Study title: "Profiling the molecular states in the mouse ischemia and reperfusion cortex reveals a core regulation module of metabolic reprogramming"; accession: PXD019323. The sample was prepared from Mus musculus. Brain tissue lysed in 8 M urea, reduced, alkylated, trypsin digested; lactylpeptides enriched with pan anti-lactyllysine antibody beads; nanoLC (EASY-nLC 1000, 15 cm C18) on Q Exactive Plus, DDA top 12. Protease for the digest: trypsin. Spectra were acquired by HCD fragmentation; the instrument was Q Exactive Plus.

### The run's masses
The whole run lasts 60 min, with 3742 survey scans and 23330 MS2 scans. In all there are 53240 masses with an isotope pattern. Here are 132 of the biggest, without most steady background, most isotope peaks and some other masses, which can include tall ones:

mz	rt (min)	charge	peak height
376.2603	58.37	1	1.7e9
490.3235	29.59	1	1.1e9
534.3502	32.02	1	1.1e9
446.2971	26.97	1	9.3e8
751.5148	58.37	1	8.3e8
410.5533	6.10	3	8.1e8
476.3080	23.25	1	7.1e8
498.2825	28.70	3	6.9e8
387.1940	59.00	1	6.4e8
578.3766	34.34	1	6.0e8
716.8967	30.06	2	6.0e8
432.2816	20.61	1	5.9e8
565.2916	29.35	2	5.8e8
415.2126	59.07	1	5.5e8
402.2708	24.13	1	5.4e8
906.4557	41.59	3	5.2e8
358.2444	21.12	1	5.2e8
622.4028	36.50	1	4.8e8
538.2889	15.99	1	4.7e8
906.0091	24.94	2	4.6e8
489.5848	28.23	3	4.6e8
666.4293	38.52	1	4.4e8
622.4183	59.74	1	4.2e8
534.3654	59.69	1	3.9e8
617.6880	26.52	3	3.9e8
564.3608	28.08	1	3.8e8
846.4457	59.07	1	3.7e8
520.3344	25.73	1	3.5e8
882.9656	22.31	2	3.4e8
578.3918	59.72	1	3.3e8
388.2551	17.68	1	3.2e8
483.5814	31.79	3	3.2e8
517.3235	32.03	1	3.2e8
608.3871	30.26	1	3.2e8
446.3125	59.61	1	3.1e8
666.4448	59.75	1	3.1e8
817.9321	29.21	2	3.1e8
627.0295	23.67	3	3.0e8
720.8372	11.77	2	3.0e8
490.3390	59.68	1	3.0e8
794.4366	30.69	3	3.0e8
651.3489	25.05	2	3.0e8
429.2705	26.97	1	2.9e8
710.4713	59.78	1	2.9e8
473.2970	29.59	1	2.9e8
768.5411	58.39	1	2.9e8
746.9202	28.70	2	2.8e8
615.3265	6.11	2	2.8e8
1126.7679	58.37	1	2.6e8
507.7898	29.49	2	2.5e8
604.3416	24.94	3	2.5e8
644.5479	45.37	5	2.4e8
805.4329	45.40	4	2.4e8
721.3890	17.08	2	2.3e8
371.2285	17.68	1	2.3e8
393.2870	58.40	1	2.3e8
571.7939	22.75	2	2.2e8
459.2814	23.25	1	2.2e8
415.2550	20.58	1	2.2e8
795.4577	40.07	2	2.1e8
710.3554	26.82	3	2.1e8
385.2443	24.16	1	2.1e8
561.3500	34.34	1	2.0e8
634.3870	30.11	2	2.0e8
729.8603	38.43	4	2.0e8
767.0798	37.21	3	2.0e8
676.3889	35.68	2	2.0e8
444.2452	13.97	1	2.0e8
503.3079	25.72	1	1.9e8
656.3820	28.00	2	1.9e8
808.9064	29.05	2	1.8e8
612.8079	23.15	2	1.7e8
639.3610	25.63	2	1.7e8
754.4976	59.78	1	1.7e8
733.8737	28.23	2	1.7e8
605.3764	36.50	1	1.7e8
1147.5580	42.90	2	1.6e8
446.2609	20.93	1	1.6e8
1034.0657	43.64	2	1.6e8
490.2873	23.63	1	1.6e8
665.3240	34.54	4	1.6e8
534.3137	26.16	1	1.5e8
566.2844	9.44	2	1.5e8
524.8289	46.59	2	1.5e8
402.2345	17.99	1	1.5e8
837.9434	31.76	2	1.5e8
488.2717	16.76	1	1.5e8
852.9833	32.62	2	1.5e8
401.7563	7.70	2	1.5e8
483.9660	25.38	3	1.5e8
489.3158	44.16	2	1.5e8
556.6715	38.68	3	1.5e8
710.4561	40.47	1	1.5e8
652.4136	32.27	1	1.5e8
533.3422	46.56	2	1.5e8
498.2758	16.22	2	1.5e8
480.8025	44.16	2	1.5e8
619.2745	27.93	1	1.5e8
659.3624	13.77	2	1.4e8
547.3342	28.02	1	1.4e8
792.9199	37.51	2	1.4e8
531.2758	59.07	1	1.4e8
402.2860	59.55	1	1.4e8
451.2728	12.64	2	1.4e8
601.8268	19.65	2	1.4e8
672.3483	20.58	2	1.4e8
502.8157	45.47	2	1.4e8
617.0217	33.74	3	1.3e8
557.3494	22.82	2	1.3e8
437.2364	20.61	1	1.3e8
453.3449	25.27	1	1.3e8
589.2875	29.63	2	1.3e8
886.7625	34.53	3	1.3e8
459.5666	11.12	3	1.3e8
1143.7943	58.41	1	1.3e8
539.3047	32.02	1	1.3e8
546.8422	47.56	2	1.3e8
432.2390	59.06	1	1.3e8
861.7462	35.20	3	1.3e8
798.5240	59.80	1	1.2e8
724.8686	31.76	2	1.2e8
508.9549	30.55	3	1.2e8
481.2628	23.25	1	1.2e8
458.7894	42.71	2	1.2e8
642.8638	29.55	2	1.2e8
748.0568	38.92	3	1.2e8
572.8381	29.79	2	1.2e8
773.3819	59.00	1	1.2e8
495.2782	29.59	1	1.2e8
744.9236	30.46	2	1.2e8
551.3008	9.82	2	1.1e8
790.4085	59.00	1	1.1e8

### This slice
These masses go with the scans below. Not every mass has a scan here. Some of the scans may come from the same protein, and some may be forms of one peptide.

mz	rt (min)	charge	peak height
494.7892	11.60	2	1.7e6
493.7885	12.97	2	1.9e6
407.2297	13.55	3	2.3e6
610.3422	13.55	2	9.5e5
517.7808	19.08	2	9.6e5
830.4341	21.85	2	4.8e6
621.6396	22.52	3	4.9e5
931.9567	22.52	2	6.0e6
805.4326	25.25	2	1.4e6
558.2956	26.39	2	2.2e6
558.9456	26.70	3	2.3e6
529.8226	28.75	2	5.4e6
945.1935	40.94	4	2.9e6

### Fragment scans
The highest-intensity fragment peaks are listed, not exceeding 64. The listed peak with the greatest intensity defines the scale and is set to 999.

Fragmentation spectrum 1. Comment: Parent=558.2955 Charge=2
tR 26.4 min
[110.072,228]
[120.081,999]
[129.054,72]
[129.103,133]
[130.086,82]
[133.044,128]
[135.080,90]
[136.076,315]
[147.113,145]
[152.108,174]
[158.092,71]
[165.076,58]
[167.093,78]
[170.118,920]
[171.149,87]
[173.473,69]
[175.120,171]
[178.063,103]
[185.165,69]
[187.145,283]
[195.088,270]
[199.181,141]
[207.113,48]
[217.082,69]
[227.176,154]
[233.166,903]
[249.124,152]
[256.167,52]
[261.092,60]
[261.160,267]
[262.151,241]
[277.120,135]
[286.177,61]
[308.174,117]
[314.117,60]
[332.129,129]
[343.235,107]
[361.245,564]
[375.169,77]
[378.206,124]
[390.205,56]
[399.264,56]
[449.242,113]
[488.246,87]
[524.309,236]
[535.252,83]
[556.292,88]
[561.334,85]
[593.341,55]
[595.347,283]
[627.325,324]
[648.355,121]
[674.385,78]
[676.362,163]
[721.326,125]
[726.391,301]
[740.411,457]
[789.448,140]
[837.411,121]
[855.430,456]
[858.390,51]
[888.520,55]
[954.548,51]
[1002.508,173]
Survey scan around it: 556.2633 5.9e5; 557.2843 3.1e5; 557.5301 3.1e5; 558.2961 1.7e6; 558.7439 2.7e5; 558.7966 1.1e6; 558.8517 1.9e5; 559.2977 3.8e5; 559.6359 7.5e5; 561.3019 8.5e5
Sequences that fit:
1) LFEMAYK[hydroxyisobutyryl]K | good, 90%
From: Stress-70 protein, mitochondrial (Hspa9, P38647)
Peak assignments: 147.113: y1 +K, 361.245: y2 +K[hydroxyisobutyryl], 524.309: y3 +Y, 595.347: y4 +A, 726.391: y5 +M, 855.430: y6 +E, 1002.508: y7 +F, 261.160: b2 +LF, 390.205: b3 +E, 129.103: y1-H2O, 130.086: y1-NH3, 343.235: y2-H2O, 233.166: a2, 249.124: int FE-CO, 261.092: int EM, 277.120: int FE, 314.117: int EMA-H2O, 332.129: int EMA, 378.206: int YK[hydroxyisobutyryl], 449.242: int AYK[hydroxyisobutyryl], 120.081: immonium F, 136.076: immonium Y

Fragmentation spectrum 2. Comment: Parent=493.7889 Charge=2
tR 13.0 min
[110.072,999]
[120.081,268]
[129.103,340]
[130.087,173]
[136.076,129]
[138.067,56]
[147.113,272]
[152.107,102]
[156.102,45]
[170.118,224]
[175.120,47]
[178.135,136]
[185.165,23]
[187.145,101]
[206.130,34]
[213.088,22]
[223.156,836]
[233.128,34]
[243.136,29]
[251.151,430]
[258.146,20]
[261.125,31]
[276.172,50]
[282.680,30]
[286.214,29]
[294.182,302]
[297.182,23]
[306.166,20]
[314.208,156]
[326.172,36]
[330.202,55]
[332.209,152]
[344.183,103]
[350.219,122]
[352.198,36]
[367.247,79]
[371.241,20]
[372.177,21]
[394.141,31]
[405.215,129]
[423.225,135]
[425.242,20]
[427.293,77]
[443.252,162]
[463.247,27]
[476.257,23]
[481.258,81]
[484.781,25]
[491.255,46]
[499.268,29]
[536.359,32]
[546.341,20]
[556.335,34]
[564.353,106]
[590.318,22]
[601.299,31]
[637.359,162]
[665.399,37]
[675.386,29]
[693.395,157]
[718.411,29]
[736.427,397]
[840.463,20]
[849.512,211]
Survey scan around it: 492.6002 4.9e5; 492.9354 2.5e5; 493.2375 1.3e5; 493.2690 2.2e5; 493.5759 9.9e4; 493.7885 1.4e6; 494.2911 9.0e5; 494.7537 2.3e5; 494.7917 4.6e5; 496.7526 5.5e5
Sequences that fit:
1) HIVK[hydroxyisobutyryl]EFK | good, 90%
From: Stress-70 protein, mitochondrial (Hspa9, P38647)
Peak assignments: 147.113: y1 +K, 294.182: y2 +F, 423.225: y3 +E, 637.359: y4 +K[hydroxyisobutyryl], 736.427: y5 +V, 849.512: y6 +I, 251.151: b2 +HI, 350.219: b3 +V, 564.353: b4 +K[hydroxyisobutyryl], 282.680: b4++, 693.395: b5 +E, 840.463: b6 +F, 129.103: y1-H2O, 130.087: y1-NH3, 276.172: y2-H2O, 405.215: y3-H2O, 718.411: y5-H2O, 332.209: b3-H2O, 546.341: b4-H2O, 675.386: b5-H2O, 223.156: a2, 536.359: a4, 665.399: a5, 484.781: prec-H2O++, 286.214: int VK[hydroxyisobutyryl]-CO, 314.208: int VK[hydroxyisobutyryl], 326.172: int K[hydroxyisobutyryl]E-H2O, 344.183: int K[hydroxyisobutyryl]E, 425.242: int VK[hydroxyisobutyryl]E-H2O, 427.293: int IVK[hydroxyisobutyryl], 443.252: int VK[hydroxyisobutyryl]E, 491.255: int K[hydroxyisobutyryl]EF, 556.335: int IVK[hydroxyisobutyryl]E, 590.318: int VK[hydroxyisobutyryl]EF, 110.072: immonium H, 120.081: immonium F

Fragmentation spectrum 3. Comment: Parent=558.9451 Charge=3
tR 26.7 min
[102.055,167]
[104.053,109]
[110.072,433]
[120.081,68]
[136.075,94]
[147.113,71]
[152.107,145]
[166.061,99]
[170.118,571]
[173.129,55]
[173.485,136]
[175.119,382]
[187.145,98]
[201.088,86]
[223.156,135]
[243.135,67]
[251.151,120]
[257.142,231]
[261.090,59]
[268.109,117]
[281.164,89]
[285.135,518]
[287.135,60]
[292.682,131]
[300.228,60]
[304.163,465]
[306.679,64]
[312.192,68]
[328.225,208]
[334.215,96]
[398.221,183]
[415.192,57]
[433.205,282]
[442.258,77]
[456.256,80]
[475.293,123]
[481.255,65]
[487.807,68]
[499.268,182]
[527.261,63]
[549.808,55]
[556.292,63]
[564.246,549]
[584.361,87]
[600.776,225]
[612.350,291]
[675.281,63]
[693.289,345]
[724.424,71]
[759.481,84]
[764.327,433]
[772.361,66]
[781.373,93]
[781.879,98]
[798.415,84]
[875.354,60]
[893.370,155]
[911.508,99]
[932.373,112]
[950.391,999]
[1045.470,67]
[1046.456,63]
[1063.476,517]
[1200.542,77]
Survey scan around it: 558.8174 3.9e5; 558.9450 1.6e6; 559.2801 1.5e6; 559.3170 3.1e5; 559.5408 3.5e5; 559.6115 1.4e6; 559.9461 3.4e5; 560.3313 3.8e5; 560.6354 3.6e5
Sequences that fit:
1) LK[hydroxyisobutyryl]FHLGEAEMEER | good, 90%
From: LanC-like protein 2 (Lancl2, Q9JJK2)
Peak assignments: 175.119: y1 +R, 304.163: y2 +E, 433.205: y3 +E, 564.246: y4 +M, 693.289: y5 +E, 764.327: y6 +A, 893.370: y7 +E, 950.391: y8 +G, 1063.476: y9 +L, 1200.542: y10 +H, 600.776: y10++, 781.373: y12++ +K[hydroxyisobutyryl]F, 328.225: b2 +LK[hydroxyisobutyryl], 475.293: b3 +F, 612.350: b4 +H, 306.679: b4++, 911.508: b7 +LGE, 456.256: b7++, 556.292: b9++ +AE, 287.135: y2-NH3, 415.192: y3-H2O, 675.281: y5-H2O, 875.354: y7-H2O, 932.373: y8-H2O, 1045.470: y9-H2O, 1046.456: y9-NH3, 772.361: y12-H2O++, 300.228: a2, 584.361: a4, 201.088: int EA, 223.156: int HL-CO, 251.151: int HL, 257.142: int FH-CO, 261.090: int EM, 285.135: int FH, 398.221: int FHL, 499.268: int K[hydroxyisobutyryl]FH, 102.055: immonium E, 104.053: immonium M, 110.072: immonium H, 120.081: immonium F, 781.879: y12++ M+1

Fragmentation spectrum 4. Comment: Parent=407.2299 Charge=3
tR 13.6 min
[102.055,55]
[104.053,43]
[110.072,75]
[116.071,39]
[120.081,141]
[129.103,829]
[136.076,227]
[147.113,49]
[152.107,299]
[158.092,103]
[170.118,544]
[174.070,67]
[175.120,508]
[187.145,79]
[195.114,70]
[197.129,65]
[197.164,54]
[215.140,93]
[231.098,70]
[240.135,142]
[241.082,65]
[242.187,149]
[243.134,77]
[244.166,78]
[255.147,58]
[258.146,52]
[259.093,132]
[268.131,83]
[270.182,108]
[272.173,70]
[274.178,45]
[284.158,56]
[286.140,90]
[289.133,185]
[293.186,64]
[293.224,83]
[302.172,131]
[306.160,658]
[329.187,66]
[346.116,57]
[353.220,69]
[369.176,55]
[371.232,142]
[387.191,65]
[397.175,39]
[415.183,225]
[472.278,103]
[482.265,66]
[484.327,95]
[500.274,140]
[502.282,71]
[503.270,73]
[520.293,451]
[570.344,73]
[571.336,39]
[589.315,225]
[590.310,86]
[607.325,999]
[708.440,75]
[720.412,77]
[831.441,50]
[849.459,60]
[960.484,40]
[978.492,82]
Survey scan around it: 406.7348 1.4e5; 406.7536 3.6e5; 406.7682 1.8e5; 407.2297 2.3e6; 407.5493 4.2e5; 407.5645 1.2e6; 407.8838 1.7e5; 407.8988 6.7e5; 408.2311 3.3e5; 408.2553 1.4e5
Sequences that fit:
1) LKEEISK[hydroxyisobutyryl]MR | good, 90%
From: Stress-70 protein, mitochondrial (Hspa9, P38647)
Peak assignments: 175.120: y1 +R, 306.160: y2 +M, 520.293: y3 +K[hydroxyisobutyryl], 607.325: y4 +S, 720.412: y5 +I, 849.459: y6 +E, 978.492: y7 +E, 242.187: b2 +LK, 371.232: b3 +E, 500.274: b4 +E, 158.092: y1-NH3, 289.133: y2-NH3, 502.282: y3-H2O, 503.270: y3-NH3, 589.315: y4-H2O, 831.441: y6-H2O, 960.484: y7-H2O, 353.220: b3-H2O, 482.265: b4-H2O, 472.278: a4, 215.140: int EI-CO, 231.098: int EE-CO, 240.135: int KE-H2O, 241.082: int EE-H2O, 243.134: int EI, 258.146: int KE, 259.093: int EE, 274.178: int SK[hydroxyisobutyryl]-CO, 302.172: int SK[hydroxyisobutyryl], 369.176: int KEE-H2O, 387.191: int KEE, 102.055: immonium E, 104.053: immonium M

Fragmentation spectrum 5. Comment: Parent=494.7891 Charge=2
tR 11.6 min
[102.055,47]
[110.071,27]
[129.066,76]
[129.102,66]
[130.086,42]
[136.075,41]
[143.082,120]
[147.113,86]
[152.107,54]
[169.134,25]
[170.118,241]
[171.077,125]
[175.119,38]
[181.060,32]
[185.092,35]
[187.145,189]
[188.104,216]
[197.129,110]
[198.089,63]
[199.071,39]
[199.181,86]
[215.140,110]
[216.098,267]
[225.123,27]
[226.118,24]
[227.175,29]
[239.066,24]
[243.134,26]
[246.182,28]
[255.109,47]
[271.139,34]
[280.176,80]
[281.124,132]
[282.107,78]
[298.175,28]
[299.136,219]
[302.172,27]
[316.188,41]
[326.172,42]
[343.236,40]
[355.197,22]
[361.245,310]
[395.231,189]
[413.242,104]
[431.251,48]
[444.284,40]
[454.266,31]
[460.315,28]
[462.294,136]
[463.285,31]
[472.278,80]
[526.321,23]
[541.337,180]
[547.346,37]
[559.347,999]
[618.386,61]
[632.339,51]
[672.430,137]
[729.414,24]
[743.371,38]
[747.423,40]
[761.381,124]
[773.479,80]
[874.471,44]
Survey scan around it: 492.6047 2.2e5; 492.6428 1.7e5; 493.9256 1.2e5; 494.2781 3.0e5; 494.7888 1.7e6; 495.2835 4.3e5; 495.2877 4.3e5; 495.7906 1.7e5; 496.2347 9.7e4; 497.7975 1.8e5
Sequences that fit:
1) NTTIPTK[hydroxyisobutyryl]K | good, 90%
From: Stress-70 protein, mitochondrial (Hspa9, P38647)
Peak assignments: 147.113: y1 +K, 361.245: y2 +K[hydroxyisobutyryl], 462.294: y3 +T, 559.347: y4 +P, 280.176: y4++, 672.430: y5 +I, 773.479: y6 +T, 216.098: b2 +NT, 129.102: y1-H2O, 130.086: y1-NH3, 343.236: y2-H2O, 444.284: y3-H2O, 541.337: y4-H2O, 198.089: b2-H2O, 199.071: b2-NH3, 299.136: b3-H2O, 188.104: a2, 187.145: int TI-CO, 197.129: int TI-H2O, 215.140: int TI, 298.175: int TK[hydroxyisobutyryl]-H2O, 316.188: int TK[hydroxyisobutyryl], 395.231: int PTK[hydroxyisobutyryl]-H2O, 413.242: int PTK[hydroxyisobutyryl]

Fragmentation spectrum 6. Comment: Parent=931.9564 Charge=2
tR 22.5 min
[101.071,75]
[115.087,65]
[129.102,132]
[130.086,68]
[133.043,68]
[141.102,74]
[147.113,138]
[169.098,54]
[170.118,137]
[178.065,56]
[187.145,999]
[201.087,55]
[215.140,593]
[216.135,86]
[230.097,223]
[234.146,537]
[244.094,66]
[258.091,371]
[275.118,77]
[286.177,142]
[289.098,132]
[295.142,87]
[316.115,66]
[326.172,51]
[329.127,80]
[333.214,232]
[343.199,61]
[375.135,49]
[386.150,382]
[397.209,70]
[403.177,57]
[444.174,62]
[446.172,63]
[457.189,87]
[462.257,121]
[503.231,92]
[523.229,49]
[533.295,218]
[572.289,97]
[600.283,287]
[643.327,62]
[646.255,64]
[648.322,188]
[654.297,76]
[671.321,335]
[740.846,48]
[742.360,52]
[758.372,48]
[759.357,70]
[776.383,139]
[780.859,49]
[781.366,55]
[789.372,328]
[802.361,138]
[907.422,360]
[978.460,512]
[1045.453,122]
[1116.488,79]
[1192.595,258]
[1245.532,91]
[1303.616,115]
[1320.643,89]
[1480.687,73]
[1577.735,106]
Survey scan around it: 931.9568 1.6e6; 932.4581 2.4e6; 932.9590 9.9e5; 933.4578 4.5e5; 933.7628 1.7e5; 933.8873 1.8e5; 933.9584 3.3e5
Sequences that fit:
1) TIAPC[Carbamidomethyl]QK[hydroxyisobutyryl]AMQDAEVSK | good, 90%
From: Stress-70 protein, mitochondrial (Hspa9, P38647)
Peak assignments: 147.113: y1 +K, 234.146: y2 +S, 333.214: y3 +V, 462.257: y4 +E, 533.295: y5 +A, 648.322: y6 +D, 776.383: y7 +Q, 907.422: y8 +M, 978.460: y9 +A, 1192.595: y10 +K[hydroxyisobutyryl], 1320.643: y11 +Q, 1480.687: y12 +C[Carbamidomethyl], 740.846: y12++, 1577.735: y13 +P, 789.372: y13++, 215.140: b2 +TI, 286.177: b3 +A, 671.321: b6 +PC[Carbamidomethyl]Q, 129.102: y1-H2O, 130.086: y1-NH3, 216.135: y2-H2O, 758.372: y7-H2O, 759.357: y7-NH3, 1303.616: y11-NH3, 780.859: y13-NH3++, 654.297: b6-NH3, 187.145: a2, 643.327: a6, 141.102: int AP-CO, 169.098: int AP, 201.087: int AE, 230.097: int PC[Carbamidomethyl]-CO, 244.094: int QD, 258.091: int PC[Carbamidomethyl], 289.098: int C[Carbamidomethyl]Q, 316.115: int DAE, 329.127: int APC[Carbamidomethyl], 343.199: int QK[hydroxyisobutyryl], 375.135: int MQD, 386.150: int PC[Carbamidomethyl]Q, 444.174: int QDAE, 446.172: int AMQD, 457.189: int APC[Carbamidomethyl]Q, 503.231: int C[Carbamidomethyl]QK[hydroxyisobutyryl], 600.283: int PC[Carbamidomethyl]QK[hydroxyisobutyryl], 802.361: int PC[Carbamidomethyl]QK[hydroxyisobutyryl]AM, 101.071: immonium Q, 133.043: immonium C(cam), 781.366: y13-NH3++ M+1

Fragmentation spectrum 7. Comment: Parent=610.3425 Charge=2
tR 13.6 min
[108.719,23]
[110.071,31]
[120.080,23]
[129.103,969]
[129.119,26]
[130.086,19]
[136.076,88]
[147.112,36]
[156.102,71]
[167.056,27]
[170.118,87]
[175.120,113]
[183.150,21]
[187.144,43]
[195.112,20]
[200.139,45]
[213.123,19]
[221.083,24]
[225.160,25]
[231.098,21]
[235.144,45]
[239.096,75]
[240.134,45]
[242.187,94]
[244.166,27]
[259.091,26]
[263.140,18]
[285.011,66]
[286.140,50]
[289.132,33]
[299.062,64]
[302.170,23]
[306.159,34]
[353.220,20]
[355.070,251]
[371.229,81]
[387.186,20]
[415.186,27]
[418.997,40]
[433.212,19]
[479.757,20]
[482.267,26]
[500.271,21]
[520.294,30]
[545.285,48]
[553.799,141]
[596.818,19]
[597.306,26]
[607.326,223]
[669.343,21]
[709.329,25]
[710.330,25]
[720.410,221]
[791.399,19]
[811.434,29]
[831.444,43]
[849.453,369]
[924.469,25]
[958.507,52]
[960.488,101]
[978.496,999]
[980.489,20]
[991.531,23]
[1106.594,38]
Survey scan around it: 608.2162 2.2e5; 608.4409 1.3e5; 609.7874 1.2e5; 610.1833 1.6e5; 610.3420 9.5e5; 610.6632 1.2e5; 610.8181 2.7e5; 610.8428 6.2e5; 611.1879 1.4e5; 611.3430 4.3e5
Same neutral mass as scan 4, at another charge and at about the same time. Shared peaks include that scan's b4, y1, y2, y3, y4, y5, y6 and y7.
Sequences that fit:
1) LKEEISK[hydroxyisobutyryl]MR | good, 90%
From: Stress-70 protein, mitochondrial (Hspa9, P38647)
Peak assignments: 175.120: y1 +R, 306.159: y2 +M, 520.294: y3 +K[hydroxyisobutyryl], 607.326: y4 +S, 720.410: y5 +I, 849.453: y6 +E, 978.496: y7 +E, 1106.594: y8 +K, 553.799: y8++, 242.187: b2 +LK, 371.229: b3 +E, 500.271: b4 +E, 289.132: y2-NH3, 831.444: y6-H2O, 960.488: y7-H2O, 545.285: y8-NH3++, 225.160: b2-NH3, 353.220: b3-H2O, 482.267: b4-H2O, 231.098: int EE-CO, 259.091: int EE, 302.170: int SK[hydroxyisobutyryl], 387.186: int KEE, 433.212: int SK[hydroxyisobutyryl]M

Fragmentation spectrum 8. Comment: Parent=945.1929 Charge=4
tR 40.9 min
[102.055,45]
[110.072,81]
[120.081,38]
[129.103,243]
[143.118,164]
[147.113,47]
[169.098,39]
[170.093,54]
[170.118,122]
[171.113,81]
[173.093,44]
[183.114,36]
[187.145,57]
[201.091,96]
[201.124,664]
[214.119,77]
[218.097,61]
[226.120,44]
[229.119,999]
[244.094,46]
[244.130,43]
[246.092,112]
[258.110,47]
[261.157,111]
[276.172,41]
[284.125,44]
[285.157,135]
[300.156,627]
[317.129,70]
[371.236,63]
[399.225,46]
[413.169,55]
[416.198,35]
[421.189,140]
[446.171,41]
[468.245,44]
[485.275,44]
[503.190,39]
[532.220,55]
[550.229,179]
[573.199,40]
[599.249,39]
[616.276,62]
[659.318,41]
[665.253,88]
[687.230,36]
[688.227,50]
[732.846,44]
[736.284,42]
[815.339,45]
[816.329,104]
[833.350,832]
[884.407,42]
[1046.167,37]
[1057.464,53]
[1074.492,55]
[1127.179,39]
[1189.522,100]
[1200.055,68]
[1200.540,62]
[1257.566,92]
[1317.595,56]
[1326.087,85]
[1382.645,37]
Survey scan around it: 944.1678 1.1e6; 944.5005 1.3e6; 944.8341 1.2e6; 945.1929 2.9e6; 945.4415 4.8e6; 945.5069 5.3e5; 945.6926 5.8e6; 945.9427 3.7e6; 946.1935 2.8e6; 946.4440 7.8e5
Sequences that fit:
1) VEAVNMAEGIIHDTETK[hydroxyisobutyryl]MEEFKDQLPADEC[Carbamidomethyl]NK | fair, 65%
2) something unlisted | speculative, 35%
From: Stress-70 protein, mitochondrial (Hspa9, P38647), if the peptide is right
Peak assignments: 147.113: y1 +K, 261.157: y2 +N, 421.189: y3 +C[Carbamidomethyl], 550.229: y4 +E, 665.253: y5 +D, 833.350: y7 +PA, 1074.492: y9 +QL, 1189.522: y10 +D, 659.318: y11++ +K, 732.846: y12++ +F, 1200.055: y19++, 1257.566: y20++ +D, 1326.087: y21++ +H, 1382.645: y22++ +I, 1127.179: y28+++, 229.119: b2 +VE, 300.156: b3 +A, 399.225: b4 +V, 129.103: y1-H2O, 244.130: y2-NH3, 532.220: y4-H2O, 815.339: y7-H2O, 816.329: y7-NH3, 1057.464: y9-NH3, 201.124: a2, 143.118: int AV-CO, 169.098: int PA, 171.113: int AV, 214.119: int VN, 218.097: int NM-CO, 244.094: int DQ, 246.092: int NM, 258.110: int AEG, 276.172: int FK, 284.125: int PAD, 285.157: int AVN, 317.129: int NMA, 413.169: int PADE, 416.198: int AVNM, 446.171: int NMAE, 485.275: int KDQL, 573.199: int PADEC[Carbamidomethyl], 102.055: immonium E, 110.072: immonium H, 120.081: immonium F

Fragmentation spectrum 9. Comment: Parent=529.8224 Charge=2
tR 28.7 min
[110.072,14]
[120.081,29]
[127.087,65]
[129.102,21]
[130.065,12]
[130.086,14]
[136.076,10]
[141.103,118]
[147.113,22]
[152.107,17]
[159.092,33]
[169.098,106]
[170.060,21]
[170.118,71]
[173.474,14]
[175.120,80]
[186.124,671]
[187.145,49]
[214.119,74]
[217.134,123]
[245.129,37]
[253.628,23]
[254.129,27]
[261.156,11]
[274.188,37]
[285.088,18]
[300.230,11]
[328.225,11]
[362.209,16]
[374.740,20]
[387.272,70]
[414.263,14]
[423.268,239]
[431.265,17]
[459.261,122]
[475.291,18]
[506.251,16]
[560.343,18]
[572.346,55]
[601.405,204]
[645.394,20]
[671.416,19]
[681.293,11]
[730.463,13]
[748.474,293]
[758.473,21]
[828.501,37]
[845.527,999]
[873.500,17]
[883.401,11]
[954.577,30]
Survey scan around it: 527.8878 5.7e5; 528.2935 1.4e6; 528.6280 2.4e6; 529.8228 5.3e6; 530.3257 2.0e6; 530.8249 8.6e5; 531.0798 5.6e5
Sequences that fit:
1) NVPFK[hydroxyisobutyryl]IVR | good, 90%
From: Stress-70 protein, mitochondrial (Hspa9, P38647)
Peak assignments: 175.120: y1 +R, 274.188: y2 +V, 387.272: y3 +I, 601.405: y4 +K[hydroxyisobutyryl], 748.474: y5 +F, 374.740: y5++, 845.527: y6 +P, 423.268: y6++, 214.119: b2 +NV, 828.501: y6-NH3, 186.124: a2, 217.134: int PF-CO, 245.129: int PF, 300.230: int K[hydroxyisobutyryl]I-CO, 328.225: int K[hydroxyisobutyryl]I, 362.209: int FK[hydroxyisobutyryl], 459.261: int PFK[hydroxyisobutyryl], 475.291: int FK[hydroxyisobutyryl]I, 572.346: int PFK[hydroxyisobutyryl]I, 671.416: int PFK[hydroxyisobutyryl]IV, 120.081: immonium F

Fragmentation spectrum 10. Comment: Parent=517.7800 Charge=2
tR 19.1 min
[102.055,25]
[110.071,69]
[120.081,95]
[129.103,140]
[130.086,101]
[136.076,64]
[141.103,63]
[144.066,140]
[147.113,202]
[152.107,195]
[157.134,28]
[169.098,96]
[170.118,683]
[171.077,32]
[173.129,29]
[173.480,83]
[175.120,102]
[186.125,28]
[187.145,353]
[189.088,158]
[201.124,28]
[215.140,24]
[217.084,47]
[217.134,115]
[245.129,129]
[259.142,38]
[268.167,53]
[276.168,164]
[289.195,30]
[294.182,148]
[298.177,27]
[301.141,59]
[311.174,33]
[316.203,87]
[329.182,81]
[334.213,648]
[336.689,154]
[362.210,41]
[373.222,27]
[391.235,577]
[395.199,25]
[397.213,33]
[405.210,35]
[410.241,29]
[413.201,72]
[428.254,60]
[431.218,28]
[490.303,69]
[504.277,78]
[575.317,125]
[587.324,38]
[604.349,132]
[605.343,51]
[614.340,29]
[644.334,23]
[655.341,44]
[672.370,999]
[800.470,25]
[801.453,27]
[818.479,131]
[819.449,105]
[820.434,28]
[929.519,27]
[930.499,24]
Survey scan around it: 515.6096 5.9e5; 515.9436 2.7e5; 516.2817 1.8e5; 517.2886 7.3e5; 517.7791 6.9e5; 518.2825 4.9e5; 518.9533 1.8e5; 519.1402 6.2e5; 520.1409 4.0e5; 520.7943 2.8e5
Sequences that fit:
1) DTK[hydroxyisobutyryl]NVPFK | good, 90%
From: Stress-70 protein, mitochondrial (Hspa9, P38647)
Peak assignments: 147.113: y1 +K, 294.182: y2 +F, 391.235: y3 +P, 490.303: y4 +V, 604.349: y5 +N, 818.479: y6 +K[hydroxyisobutyryl], 217.084: b2 +DT, 431.218: b3 +K[hydroxyisobutyryl], 644.334: b5 +NV, 129.103: y1-H2O, 130.086: y1-NH3, 373.222: y3-H2O, 587.324: y5-NH3, 801.453: y6-NH3, 413.201: b3-H2O, 189.088: a2, 311.174: int NVP, 428.254: int K[hydroxyisobutyryl]NV, 120.081: immonium F

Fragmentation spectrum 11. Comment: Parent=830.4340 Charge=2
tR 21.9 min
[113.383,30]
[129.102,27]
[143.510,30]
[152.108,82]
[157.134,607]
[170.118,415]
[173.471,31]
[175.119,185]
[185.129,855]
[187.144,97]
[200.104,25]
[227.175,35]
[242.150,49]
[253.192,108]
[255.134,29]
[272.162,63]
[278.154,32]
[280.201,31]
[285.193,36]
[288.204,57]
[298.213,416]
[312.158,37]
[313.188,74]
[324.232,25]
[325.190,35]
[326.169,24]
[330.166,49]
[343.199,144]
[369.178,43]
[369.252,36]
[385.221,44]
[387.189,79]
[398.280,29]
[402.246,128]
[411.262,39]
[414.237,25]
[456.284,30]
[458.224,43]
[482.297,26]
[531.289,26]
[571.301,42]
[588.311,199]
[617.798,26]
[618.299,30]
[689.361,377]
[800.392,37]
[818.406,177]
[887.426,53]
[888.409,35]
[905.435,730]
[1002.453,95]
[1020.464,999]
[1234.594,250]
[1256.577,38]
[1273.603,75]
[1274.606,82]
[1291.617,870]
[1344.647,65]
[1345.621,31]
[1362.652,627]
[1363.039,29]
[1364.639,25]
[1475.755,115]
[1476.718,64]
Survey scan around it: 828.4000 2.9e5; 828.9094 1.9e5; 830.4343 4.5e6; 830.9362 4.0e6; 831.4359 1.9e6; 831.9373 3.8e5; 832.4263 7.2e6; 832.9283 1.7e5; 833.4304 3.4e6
Sequences that fit:
1) ALLAGK[hydroxyisobutyryl]DSETGENIR | good, 90%
From: Stress-70 protein, mitochondrial (Hspa9, P38647)
Peak assignments: 175.119: y1 +R, 288.204: y2 +I, 402.246: y3 +N, 531.289: y4 +E, 588.311: y5 +G, 689.361: y6 +T, 818.406: y7 +E, 905.435: y8 +S, 1020.464: y9 +D, 1234.594: y10 +K[hydroxyisobutyryl], 617.798: y10++, 1291.617: y11 +G, 1362.652: y12 +A, 185.129: b2 +AL, 298.213: b3 +L, 369.252: b4 +A, 385.221: y3-NH3, 800.392: y7-H2O, 887.426: y8-H2O, 888.409: y8-NH3, 1002.453: y9-H2O, 1273.603: y11-H2O, 1344.647: y12-H2O, 1345.621: y12-NH3, 280.201: b3-H2O, 157.134: a2, 227.175: int LL, 242.150: int LAG, 272.162: int GK[hydroxyisobutyryl], 330.166: int K[hydroxyisobutyryl]D, 343.199: int AGK[hydroxyisobutyryl], 387.189: int GK[hydroxyisobutyryl]D, 456.284: int LAGK[hydroxyisobutyryl], 458.224: int AGK[hydroxyisobutyryl]D, 618.299: y10++ M+1, 1274.606: y11-H2O M+1

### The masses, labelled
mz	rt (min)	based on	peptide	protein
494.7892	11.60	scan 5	NTTIPTK[hydroxyisobutyryl]K	Hspa9
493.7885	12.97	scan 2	HIVK[hydroxyisobutyryl]EFK	Hspa9
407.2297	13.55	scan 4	LKEEISK[hydroxyisobutyryl]MR	Hspa9
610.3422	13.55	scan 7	LKEEISK[hydroxyisobutyryl]MR	Hspa9
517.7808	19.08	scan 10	DTK[hydroxyisobutyryl]NVPFK	Hspa9
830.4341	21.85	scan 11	ALLAGK[hydroxyisobutyryl]DSETGENIR	Hspa9
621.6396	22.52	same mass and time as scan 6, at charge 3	TIAPC[Carbamidomethyl]QK[hydroxyisobutyryl]AMQDAEVSK	Hspa9
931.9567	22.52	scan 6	TIAPC[Carbamidomethyl]QK[hydroxyisobutyryl]AMQDAEVSK	Hspa9
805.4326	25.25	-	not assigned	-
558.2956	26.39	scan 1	LFEMAYK[hydroxyisobutyryl]K	Hspa9
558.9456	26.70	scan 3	LK[hydroxyisobutyryl]FHLGEAEMEER	Lancl2
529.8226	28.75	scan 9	NVPFK[hydroxyisobutyryl]IVR	Hspa9
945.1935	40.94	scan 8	VEAVNMAEGIIHDTETK[hydroxyisobutyryl]MEEFKDQLPADEC[Carbamidomethyl]NK (uncertain)	Hspa9, if the peptide is right

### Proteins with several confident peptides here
- Scans 1, 2, 4, 5, 6, 7, 9, 10 and 11: 8 peptides of Stress-70 protein, mitochondrial (Hspa9, P38647). These scans cover residues 136-146, 285-291, 362-377, 461-468, 611-634 and 647-654 of its 679 residues. Scan 8 may belong here too.